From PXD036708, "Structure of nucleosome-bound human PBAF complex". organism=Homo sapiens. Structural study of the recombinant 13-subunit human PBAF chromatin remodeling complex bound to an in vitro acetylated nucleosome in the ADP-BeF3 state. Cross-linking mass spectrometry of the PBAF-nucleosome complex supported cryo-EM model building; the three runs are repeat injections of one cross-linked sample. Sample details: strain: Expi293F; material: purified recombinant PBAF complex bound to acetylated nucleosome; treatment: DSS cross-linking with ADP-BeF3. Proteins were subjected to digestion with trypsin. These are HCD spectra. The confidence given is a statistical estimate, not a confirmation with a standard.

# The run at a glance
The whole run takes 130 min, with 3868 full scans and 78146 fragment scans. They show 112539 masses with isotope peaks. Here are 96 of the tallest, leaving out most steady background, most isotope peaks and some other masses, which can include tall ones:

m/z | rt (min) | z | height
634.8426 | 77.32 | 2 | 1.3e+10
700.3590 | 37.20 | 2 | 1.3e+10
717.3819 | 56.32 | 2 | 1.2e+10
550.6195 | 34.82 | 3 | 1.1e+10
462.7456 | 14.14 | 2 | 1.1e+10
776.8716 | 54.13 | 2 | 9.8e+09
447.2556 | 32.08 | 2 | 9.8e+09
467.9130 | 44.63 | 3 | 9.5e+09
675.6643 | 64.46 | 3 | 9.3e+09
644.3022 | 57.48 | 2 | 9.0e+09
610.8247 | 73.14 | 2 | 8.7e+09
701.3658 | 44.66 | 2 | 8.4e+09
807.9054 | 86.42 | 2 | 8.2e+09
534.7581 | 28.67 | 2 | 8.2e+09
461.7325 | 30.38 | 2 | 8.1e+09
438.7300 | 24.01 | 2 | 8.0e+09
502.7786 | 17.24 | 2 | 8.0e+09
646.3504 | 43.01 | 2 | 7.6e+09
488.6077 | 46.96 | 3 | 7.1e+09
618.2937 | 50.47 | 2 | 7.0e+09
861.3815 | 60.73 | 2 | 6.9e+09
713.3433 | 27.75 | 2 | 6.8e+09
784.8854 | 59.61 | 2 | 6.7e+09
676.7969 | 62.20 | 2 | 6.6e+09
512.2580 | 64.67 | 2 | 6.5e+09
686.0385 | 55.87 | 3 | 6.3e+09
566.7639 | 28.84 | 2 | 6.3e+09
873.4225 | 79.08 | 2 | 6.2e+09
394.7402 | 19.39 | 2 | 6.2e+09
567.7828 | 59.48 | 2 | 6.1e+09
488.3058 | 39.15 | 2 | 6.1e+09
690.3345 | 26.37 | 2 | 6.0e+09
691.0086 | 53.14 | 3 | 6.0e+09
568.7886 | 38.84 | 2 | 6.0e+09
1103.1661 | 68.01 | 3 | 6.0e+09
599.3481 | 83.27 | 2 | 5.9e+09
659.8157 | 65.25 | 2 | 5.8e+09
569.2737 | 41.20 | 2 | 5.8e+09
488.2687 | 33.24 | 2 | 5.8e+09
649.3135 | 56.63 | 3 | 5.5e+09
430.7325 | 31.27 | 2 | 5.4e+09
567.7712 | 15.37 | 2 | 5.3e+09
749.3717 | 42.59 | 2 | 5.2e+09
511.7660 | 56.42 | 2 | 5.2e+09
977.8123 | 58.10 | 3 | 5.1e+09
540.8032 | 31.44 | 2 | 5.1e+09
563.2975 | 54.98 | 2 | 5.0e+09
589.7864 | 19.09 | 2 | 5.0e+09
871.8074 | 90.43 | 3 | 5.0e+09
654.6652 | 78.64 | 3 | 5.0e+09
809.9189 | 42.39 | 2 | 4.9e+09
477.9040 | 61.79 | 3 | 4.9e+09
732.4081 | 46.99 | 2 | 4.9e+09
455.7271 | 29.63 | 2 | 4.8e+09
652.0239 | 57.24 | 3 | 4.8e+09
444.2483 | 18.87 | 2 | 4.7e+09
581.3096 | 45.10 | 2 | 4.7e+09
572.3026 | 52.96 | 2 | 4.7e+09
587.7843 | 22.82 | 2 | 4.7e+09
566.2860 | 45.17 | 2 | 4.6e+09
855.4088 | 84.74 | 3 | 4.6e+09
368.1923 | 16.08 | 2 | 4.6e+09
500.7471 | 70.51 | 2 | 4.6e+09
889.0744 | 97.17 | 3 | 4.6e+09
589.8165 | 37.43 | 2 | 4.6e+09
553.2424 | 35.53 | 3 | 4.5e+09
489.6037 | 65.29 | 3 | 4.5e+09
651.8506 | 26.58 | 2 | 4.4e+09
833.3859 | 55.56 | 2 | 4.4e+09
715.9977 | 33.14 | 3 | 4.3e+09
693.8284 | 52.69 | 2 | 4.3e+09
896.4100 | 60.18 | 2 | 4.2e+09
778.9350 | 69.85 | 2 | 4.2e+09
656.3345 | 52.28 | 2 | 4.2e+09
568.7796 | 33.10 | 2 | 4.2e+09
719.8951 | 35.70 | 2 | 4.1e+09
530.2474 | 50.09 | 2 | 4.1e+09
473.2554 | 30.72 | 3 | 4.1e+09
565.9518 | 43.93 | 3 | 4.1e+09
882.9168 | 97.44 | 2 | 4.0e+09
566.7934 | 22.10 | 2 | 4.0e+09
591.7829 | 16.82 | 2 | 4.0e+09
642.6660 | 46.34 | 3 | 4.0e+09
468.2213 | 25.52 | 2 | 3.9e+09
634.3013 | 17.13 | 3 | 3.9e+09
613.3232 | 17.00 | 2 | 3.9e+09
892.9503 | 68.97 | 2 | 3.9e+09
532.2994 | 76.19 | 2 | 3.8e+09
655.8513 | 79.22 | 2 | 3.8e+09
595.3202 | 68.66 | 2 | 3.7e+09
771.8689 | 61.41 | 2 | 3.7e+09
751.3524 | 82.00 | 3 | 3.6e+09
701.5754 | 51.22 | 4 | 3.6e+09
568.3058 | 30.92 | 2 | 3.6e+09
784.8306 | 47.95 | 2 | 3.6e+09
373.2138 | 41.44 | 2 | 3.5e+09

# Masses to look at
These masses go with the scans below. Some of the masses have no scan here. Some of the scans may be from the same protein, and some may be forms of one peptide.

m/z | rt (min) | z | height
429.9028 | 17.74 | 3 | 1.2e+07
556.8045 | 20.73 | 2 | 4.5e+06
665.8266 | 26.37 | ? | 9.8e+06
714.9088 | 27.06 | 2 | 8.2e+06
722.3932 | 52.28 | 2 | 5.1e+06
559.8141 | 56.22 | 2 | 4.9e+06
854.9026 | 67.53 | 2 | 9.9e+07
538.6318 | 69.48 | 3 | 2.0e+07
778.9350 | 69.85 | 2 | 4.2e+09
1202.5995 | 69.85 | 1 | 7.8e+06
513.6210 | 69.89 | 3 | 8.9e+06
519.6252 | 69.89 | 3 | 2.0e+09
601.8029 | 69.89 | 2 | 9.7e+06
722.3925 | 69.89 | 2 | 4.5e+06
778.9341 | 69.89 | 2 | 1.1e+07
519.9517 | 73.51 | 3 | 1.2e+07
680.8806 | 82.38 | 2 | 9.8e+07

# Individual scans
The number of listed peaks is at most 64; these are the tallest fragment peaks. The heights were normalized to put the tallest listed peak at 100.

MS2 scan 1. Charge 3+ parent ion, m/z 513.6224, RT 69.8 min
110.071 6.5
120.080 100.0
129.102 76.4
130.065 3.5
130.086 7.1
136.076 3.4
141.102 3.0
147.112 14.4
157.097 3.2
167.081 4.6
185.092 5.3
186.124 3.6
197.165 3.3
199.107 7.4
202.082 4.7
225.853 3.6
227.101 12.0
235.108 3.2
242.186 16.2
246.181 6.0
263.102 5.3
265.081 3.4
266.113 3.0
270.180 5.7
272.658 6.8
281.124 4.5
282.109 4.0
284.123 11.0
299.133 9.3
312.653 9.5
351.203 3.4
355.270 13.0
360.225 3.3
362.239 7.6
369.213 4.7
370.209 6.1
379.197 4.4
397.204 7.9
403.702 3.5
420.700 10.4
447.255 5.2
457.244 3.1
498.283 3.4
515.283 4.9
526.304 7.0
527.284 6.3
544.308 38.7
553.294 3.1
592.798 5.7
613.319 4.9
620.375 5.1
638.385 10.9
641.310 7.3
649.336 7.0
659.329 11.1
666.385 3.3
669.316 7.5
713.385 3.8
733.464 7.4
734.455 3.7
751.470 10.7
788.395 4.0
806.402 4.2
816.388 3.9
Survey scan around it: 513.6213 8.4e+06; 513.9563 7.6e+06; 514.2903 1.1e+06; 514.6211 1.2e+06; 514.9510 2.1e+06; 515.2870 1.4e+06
Matched peaks: no ion series assigned
Assignment: none found

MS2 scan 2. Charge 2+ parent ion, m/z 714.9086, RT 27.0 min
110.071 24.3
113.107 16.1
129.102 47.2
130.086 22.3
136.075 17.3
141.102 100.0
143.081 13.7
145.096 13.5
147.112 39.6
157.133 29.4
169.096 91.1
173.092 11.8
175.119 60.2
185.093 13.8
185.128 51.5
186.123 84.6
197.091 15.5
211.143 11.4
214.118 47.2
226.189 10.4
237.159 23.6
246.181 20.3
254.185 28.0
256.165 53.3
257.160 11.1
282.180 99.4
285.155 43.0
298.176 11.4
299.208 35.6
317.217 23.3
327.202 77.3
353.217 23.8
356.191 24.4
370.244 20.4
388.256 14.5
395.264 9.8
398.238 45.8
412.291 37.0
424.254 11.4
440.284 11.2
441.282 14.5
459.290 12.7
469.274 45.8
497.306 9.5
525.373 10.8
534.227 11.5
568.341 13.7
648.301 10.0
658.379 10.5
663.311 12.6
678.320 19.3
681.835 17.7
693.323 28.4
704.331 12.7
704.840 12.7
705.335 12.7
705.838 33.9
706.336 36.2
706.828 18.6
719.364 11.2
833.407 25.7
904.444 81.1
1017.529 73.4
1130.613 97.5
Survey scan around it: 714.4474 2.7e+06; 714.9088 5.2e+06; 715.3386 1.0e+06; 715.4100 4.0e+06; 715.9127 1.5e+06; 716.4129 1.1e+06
Matched peaks: 175.119 = y1 | 282.180 = b2-17 | 299.208 = b2 | 395.264 = b3-17 | 412.291 = b3 | 525.373 = b4 | 719.364 = y6 | 833.407 = y7 | 904.444 = y8 | 1017.529 = y9 | 1130.613 = y10
Assignment: LK(cam)LIANNTTVER 55% or (cam)-LKLIANNTTVER 15%
Too few site-determining ions to place the modification firmly.
Protein: Actin-like protein 6A (ACTL6A, O96019), if the peptide is right

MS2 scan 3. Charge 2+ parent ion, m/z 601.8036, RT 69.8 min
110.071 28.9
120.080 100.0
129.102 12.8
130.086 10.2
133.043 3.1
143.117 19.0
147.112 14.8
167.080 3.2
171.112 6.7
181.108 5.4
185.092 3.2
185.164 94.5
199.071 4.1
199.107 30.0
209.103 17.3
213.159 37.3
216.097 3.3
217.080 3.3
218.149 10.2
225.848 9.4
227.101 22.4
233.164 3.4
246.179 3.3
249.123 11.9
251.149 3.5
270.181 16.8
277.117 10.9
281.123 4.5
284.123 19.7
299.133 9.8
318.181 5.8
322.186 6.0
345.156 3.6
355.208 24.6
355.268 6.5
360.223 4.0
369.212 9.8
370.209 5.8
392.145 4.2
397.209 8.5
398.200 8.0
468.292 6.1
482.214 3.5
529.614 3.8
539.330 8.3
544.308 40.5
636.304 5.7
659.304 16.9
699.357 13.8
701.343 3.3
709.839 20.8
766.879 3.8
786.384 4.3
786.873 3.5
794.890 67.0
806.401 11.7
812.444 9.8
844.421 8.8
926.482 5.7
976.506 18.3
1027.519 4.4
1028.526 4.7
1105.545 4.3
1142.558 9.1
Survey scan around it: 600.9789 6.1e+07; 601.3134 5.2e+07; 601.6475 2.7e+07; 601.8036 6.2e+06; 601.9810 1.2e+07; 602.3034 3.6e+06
Matched peaks: 120.080 = immonium F | 129.102 = y1-18 | 130.086 = y1-17 | 147.112 = y1 | 199.107 = a2 | 227.101 = b2 | 246.179 = y2 | 281.123 = int(PSN-18) | 284.123 = b3 | 299.133 = int(PSN) | 318.181 = int(GLF) | 360.223 = y3 | 369.212 = a4 | 397.209 = b4 | 398.200 = int(PSNV) | 544.308 = y5 | 659.304 = b6 | 806.401 = y7 | 976.506 = y9 | 1105.545 = y10
Assignment: PEGLFDPSNVK 99%
Protein: Actin-like protein 6A (ACTL6A, O96019) (or a close relative)

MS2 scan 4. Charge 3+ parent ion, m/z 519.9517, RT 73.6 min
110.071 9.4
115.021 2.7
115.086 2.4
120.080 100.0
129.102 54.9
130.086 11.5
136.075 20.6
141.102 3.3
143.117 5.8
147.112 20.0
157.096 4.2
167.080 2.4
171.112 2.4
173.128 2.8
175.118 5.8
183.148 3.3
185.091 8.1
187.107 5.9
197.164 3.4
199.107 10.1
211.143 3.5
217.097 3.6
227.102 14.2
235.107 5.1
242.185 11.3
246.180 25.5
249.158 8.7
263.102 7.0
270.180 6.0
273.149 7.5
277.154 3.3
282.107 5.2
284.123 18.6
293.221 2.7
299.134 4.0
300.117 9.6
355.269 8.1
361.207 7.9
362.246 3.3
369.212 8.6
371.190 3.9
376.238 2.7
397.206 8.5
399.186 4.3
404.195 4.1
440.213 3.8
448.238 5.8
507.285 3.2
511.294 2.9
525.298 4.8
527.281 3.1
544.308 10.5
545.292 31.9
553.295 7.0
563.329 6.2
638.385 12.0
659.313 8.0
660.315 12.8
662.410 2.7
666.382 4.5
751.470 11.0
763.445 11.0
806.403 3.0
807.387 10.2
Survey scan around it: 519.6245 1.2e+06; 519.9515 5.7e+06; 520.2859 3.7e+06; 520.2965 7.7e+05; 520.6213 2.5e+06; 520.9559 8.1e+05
Matched peaks: 120.080 = immonium F | 129.102 = y1-18 | 130.086 = y1-17 | 143.117 = int(GL-28) | 147.112 = y1 | 157.096 = int(PS-28) | 167.080 = int(PS-18) | 171.112 = int(GL) | 183.148 = int(IP-28) | 185.091 = int(PS) | 199.107 = int(PE-28) | 211.143 = int(IP) | 227.102 = int(PE) | 235.107 = int(FD-28) | 242.185 = b2 | 246.180 = y2 | 263.102 = int(FD) | 273.149 = y5^2 | 282.107 = int(DPS-18) | 284.123 = int(PEG) | 300.117 = int(DPS) | 355.269 = b3 | 361.207 = y3 | 376.238 = b7^2 | 397.206 = int(IPEG) | 399.186 = int(PSN(deam)V) | 404.195 = y7^2 | 448.238 = y4 | 507.285 = b9^2 | 527.281 = y5-18 | 545.292 = y5 | 638.385 = b6 | 660.315 = y6 | 751.470 = b7 | 807.387 = y7
Assignment: LKIPEGLFDPSN(deam)VK 99%
Protein: Actin-like protein 6A (ACTL6A, O96019)

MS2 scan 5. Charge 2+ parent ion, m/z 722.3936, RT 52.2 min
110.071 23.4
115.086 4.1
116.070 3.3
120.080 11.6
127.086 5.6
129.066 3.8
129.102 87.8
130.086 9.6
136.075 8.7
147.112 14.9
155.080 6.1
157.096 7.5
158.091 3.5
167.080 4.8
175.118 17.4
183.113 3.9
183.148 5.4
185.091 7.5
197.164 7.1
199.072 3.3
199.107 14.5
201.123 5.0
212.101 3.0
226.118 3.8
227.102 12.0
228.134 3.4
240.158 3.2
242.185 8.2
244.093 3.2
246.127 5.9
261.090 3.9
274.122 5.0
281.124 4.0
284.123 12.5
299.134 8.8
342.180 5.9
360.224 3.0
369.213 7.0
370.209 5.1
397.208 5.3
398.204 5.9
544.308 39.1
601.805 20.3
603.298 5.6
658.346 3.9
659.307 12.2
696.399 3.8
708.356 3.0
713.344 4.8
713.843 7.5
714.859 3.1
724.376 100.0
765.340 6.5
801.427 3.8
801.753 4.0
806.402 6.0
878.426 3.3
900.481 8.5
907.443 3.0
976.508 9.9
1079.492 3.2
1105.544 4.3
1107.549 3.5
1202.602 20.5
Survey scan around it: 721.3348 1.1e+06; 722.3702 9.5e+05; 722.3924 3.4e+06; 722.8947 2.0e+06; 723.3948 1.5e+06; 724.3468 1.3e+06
Relative to scan 3, the neutral mass is about 241.18 Da heavier. The peaks in common include scan 3's y1, y3, y5, y7, y9 and y10. Moved by the same mass: that scan's b6 to 900.481 (b8 here).
Matched peaks: 120.080 = immonium F | 129.102 = y1-18 | 130.086 = y1-17 | 147.112 = y1 | 242.185 = b2 | 281.124 = int(PSN-18) | 284.123 = int(PEG) | 299.134 = int(PSN) | 360.224 = y3 | 397.208 = int(IPEG) | 398.204 = int(PSNV) | 544.308 = y5 | 601.805 = y11^2 | 658.346 = y12^2 | 806.402 = y7 | 900.481 = b8 | 976.508 = y9 | 1105.544 = y10 | 1202.602 = y11
Assignment: KIPEGLFDPSNVK 99%
Protein: Actin-like protein 6A (ACTL6A, O96019)

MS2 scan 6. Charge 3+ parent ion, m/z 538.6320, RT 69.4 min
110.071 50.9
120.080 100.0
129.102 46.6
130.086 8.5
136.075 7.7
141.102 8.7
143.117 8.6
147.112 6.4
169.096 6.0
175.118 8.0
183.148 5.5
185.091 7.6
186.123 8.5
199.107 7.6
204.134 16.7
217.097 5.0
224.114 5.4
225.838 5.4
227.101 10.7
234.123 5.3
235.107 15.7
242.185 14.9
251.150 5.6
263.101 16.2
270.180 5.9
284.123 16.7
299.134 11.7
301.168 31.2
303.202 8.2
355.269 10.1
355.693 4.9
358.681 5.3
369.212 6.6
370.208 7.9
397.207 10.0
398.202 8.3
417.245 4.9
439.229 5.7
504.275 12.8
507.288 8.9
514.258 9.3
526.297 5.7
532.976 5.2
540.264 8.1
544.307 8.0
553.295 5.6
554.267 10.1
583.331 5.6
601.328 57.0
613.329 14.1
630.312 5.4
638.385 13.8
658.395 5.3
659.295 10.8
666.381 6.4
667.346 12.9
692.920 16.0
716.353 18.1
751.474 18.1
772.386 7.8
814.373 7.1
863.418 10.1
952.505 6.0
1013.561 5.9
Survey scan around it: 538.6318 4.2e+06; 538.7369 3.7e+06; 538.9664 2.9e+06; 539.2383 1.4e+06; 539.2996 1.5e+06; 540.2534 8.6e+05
Matched peaks: no ion series assigned
Assignment: unknown

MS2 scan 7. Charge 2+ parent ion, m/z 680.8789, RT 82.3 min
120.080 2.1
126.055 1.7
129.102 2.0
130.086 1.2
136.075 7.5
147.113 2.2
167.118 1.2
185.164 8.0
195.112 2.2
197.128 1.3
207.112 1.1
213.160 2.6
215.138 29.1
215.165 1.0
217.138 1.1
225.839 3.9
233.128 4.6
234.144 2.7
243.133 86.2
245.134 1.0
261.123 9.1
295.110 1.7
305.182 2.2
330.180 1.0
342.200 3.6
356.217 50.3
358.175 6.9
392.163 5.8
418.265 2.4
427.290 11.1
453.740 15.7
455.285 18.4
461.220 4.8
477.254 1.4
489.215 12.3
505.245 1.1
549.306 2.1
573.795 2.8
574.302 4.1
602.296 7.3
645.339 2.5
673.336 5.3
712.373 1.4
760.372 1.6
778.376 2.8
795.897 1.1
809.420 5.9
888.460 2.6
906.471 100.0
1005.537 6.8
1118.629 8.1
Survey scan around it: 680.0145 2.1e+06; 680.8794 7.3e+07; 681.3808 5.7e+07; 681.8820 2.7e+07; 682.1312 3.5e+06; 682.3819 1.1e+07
Matched peaks: 129.102 = y1-18 | 130.086 = y1-17 | 136.075 = immonium Y | 147.113 = y1 | 167.118 = int(PP-28) | 185.164 = int(LV-28) | 195.112 = int(PP) | 197.128 = int(VP) | 213.160 = int(LV) | 215.138 = a2 | 233.128 = int(PY-28) | 234.144 = y2 | 243.133 = b2 | 261.123 = int(PY) | 295.110 = int(YM) | 305.182 = y3 | 342.200 = int(ELV) | 356.217 = b3 | 358.175 = int(PPY) | 392.163 = int(PYM) | 418.265 = y4 | 427.290 = a4 | 453.740 = y8^2 | 455.285 = b4 | 489.215 = int(PPYM) | 505.245 = int(PYMI) | 549.306 = y5 | 602.296 = int(PPYMI) | 673.336 = int(PPYMIA) | 712.373 = y6 | 809.420 = y7 | 888.460 = y8-18 | 906.471 = y8 | 1005.537 = y9 | 1118.629 = y10
Assignment: IELVPPYMIASK 99%
Protein: Actin-like protein 6A (ACTL6A, O96019)

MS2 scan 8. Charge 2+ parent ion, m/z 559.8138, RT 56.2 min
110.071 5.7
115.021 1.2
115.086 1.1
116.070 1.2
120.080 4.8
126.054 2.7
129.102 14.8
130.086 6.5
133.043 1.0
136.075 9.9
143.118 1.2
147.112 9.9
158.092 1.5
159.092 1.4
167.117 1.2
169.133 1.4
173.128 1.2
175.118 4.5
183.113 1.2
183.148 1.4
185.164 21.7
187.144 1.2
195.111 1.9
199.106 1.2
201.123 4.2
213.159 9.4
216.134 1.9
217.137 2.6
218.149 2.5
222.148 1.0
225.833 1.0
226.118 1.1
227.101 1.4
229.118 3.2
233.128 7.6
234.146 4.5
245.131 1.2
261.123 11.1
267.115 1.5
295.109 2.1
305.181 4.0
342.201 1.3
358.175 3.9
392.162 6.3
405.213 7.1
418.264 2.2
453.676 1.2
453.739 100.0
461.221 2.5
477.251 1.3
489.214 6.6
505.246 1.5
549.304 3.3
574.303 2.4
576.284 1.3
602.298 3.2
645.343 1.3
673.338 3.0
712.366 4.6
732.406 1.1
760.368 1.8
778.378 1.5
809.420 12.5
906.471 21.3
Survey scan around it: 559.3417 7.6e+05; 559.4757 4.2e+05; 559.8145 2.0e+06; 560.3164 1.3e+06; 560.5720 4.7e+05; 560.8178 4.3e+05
Relative to scan 7, the neutral mass is about 242.13 Da lighter. Shared peaks include scan 7's y2, y3, y4, y5, y6, y7, y8 and y8^2. Shifted by that mass: scan 7's b4 to 213.159 (b2 here).
Matched peaks: 129.102 = y1-18 | 130.086 = y1-17 | 136.075 = immonium Y | 147.112 = y1 | 167.117 = int(PP-28) | 185.164 = a2 | 195.111 = int(PP) | 213.159 = b2 | 216.134 = y2-18 | 217.137 = int(MI-28) | 233.128 = int(PY-28) | 234.146 = y2 | 245.131 = int(MI) | 261.123 = int(PY) | 267.115 = int(YM-28) | 295.109 = int(YM) | 305.181 = y3 | 358.175 = int(PPY) | 392.162 = int(PYM) | 405.213 = y7^2 | 418.264 = y4 | 453.739 = y8^2 | 489.214 = int(PPYM) | 505.246 = int(PYMI) | 549.304 = y5 | 576.284 = int(PYMIA) | 602.298 = int(PPYMI) | 673.338 = int(PPYMIA) | 712.366 = y6 | 809.420 = y7 | 906.471 = y8
Assignment: LVPPYMIASK 99%
Protein: Actin-like protein 6A (ACTL6A, O96019)

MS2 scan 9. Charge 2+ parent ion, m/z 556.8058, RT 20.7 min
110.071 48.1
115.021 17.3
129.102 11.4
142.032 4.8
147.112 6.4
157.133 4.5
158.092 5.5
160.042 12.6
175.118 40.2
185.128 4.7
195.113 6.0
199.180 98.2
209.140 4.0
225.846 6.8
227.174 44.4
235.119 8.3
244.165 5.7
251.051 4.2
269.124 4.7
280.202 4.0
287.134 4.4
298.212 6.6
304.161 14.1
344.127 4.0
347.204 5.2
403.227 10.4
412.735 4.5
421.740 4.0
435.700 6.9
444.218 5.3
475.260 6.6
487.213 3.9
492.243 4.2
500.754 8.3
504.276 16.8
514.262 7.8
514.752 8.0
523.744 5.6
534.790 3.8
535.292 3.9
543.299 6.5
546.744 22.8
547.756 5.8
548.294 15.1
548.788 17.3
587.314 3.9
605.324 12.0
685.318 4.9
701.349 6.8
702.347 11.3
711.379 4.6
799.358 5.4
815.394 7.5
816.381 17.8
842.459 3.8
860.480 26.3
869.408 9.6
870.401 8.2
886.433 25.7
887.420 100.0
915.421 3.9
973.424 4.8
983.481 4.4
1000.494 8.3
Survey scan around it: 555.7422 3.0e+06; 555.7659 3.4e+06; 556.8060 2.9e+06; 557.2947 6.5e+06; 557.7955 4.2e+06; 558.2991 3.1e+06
Matched peaks: 158.092 = y1-17 | 175.118 = y1 | 199.180 = a2 | 227.174 = b2 | 280.202 = b3-18 | 287.134 = y2-17 | 298.212 = b3 | 304.161 = y2 | 403.227 = y3 | 504.276 = y4 | 548.294 = parent-17^2 | 587.314 = y5 | 701.349 = y6 | 815.394 = y7 | 869.408 = y8-17 | 886.433 = y8
Assignment: LIANNT(-h2o)TVER 60%
Protein: Actin-like protein 6A (ACTL6A, O96019), if the peptide is right

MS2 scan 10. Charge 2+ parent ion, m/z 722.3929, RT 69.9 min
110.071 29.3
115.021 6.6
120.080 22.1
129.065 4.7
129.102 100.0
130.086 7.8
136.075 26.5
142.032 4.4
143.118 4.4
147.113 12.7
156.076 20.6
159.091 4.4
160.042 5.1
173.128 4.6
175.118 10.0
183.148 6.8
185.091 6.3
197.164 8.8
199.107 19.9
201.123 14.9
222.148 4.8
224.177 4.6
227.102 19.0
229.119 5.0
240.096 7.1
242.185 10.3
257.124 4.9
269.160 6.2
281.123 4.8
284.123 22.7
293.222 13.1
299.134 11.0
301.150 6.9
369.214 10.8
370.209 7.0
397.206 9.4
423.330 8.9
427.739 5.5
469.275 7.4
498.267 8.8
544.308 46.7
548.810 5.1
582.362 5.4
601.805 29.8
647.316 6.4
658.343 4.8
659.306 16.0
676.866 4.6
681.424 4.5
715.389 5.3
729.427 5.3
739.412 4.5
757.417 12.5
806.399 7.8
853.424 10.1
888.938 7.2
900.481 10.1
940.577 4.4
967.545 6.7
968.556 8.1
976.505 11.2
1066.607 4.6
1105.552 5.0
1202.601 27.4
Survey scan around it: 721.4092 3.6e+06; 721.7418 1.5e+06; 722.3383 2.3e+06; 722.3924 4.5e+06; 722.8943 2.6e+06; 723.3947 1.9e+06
The same precursor as scan 5, but 18 min later. The peaks in common include that scan's y1, y5, y7, y9, y10, y11, y11^2 and y12^2.
Matched peaks: 120.080 = immonium F | 129.102 = y1-18 | 130.086 = y1-17 | 147.113 = y1 | 224.177 = b2-18 | 242.185 = b2 | 281.123 = int(PSN-18) | 284.123 = int(PEG) | 299.134 = int(PSN) | 301.150 = int(SNV) | 397.206 = int(IPEG) | 544.308 = y5 | 601.805 = y11^2 | 658.343 = y12^2 | 659.306 = int(PEGLFD) | 806.399 = y7 | 900.481 = b8 | 976.505 = y9 | 1105.552 = y10 | 1202.601 = y11
Assignment: KIPEGLFDPSNVK 99%
Protein: Actin-like protein 6A (ACTL6A, O96019)

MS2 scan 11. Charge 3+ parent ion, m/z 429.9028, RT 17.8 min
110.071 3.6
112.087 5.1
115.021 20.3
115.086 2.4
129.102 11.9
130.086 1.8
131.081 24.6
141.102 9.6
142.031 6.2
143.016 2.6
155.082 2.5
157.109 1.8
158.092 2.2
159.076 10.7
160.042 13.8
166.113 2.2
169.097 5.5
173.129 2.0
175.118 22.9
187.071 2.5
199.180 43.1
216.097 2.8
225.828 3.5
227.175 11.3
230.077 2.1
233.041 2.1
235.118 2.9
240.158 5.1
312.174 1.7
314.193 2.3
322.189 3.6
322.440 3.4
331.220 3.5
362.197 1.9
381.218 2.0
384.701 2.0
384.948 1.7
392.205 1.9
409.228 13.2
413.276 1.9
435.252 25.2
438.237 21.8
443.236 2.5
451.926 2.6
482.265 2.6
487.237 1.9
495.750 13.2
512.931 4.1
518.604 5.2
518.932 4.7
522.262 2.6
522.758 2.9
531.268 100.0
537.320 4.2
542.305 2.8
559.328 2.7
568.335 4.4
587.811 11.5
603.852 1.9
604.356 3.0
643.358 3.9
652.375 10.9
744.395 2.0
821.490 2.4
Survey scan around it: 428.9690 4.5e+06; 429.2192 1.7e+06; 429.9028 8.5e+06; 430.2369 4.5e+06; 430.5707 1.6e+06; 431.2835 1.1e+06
Matched peaks: 112.087 = immonium R-17 | 157.109 = y1-18 | 158.092 = y1-17 | 159.076 = int(AN(deam)-28) | 166.113 = y2^2 | 175.118 = y1 | 187.071 = int(AN(deam)) | 199.180 = a2 | 216.097 = int(NT) | 227.175 = b2 | 230.077 = int(N(deam)N) | 314.193 = y2-17 | 331.220 = y2 | 381.218 = y6^2 | 438.237 = y7^2 | 443.236 = y3-17 | 487.237 = y8-17^2 | 495.750 = y8^2 | 522.262 = y9-18^2 | 522.758 = y9-17^2 | 531.268 = y9^2 | 542.305 = y4-17 | 559.328 = y4 | 587.811 = y10^2 | 744.395 = y6-17
Assignment: LIAN(deam)NTTVERR 98%
Protein: Actin-like protein 6A (ACTL6A, O96019)

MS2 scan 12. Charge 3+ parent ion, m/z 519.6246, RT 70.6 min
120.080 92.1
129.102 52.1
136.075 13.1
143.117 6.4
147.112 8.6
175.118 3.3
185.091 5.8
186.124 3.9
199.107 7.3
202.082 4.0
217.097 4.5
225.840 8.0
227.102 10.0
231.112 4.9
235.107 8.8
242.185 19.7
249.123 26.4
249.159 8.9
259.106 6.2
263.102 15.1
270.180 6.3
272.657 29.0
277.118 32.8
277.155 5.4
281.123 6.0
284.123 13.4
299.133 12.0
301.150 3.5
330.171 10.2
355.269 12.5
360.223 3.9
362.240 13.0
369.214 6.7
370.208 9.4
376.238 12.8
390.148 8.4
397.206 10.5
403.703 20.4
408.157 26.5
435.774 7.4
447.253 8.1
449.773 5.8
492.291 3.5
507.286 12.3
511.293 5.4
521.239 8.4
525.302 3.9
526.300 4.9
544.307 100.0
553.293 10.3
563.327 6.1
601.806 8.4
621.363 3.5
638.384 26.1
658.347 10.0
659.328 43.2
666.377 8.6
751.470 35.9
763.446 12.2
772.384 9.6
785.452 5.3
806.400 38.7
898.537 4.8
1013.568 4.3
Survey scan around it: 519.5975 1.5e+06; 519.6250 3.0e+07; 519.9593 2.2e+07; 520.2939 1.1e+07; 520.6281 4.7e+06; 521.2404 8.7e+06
Compared with scan 4, the neutral mass is about 0.98 Da lighter. The peaks in common include scan 4's b2, b3, b6, b7, b7^2, b9^2 and y1. Shifted by that mass, divided by the ion's charge: that scan's y3 to 360.223, y4 to 447.253, y5 to 544.307, y5^2 to 272.657, y6 to 659.328.
Matched peaks: 120.080 = immonium F | 129.102 = y1-18 | 147.112 = y1 | 185.091 = int(PS) | 199.107 = int(PE-28) | 202.082 = int(SN) | 227.102 = int(PE) | 235.107 = int(FD-28) | 242.185 = b2 | 263.102 = int(FD) | 272.657 = y5^2 | 281.123 = int(PSN-18) | 284.123 = int(PEG) | 299.133 = int(PSN) | 301.150 = int(SNV) | 330.171 = y6^2 | 355.269 = b3 | 360.223 = y3 | 376.238 = b7^2 | 397.206 = int(IPEG) | 403.703 = y7^2 | 447.253 = y4 | 449.773 = b8^2 | 507.286 = b9^2 | 526.300 = y5-18 | 544.307 = y5 | 601.806 = y11^2 | 621.363 = b6-17 | 638.384 = b6 | 658.347 = y12^2 | 659.328 = y6 | 751.470 = b7 | 806.400 = y7 | 898.537 = b8 | 1013.568 = b9
Assignment: LKIPEGLFDPSNVK 99%
Protein: Actin-like protein 6A (ACTL6A, O96019)

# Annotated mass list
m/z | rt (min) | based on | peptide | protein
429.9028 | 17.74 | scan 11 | LIAN(deam)NTTVERR | ACTL6A
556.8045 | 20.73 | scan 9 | LIANNT(-h2o)TVER (uncertain) | ACTL6A, if the peptide is right
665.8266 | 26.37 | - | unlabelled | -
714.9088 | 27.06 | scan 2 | LK(cam)LIANNTTVER (uncertain) | ACTL6A, if the peptide is right
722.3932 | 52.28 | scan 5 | KIPEGLFDPSNVK | ACTL6A
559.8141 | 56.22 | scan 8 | LVPPYMIASK | ACTL6A
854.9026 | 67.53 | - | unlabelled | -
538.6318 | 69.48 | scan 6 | unlabelled | -
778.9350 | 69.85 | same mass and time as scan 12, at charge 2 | LKIPEGLFDPSNVK | ACTL6A
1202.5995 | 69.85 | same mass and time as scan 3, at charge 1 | PEGLFDPSNVK | ACTL6A (or a close relative)
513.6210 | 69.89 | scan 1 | unlabelled | -
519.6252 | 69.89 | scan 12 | LKIPEGLFDPSNVK | ACTL6A
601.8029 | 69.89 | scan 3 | PEGLFDPSNVK | ACTL6A (or a close relative)
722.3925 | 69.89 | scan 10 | KIPEGLFDPSNVK | ACTL6A
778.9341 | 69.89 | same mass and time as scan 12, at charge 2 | LKIPEGLFDPSNVK | ACTL6A
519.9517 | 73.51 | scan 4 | LKIPEGLFDPSN(deam)VK | ACTL6A
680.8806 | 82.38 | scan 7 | IELVPPYMIASK | ACTL6A

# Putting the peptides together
- Scans 3, 4, 5, 7, 8, 10, 11 and 12: 6 peptides of Actin-like protein 6A (ACTL6A, O96019). These scans cover residues 215-226, 302-315 and 380-390 of its 429 residues. 1 of the peptides could also come from a close relative. Scans 2 and 9 may belong here too.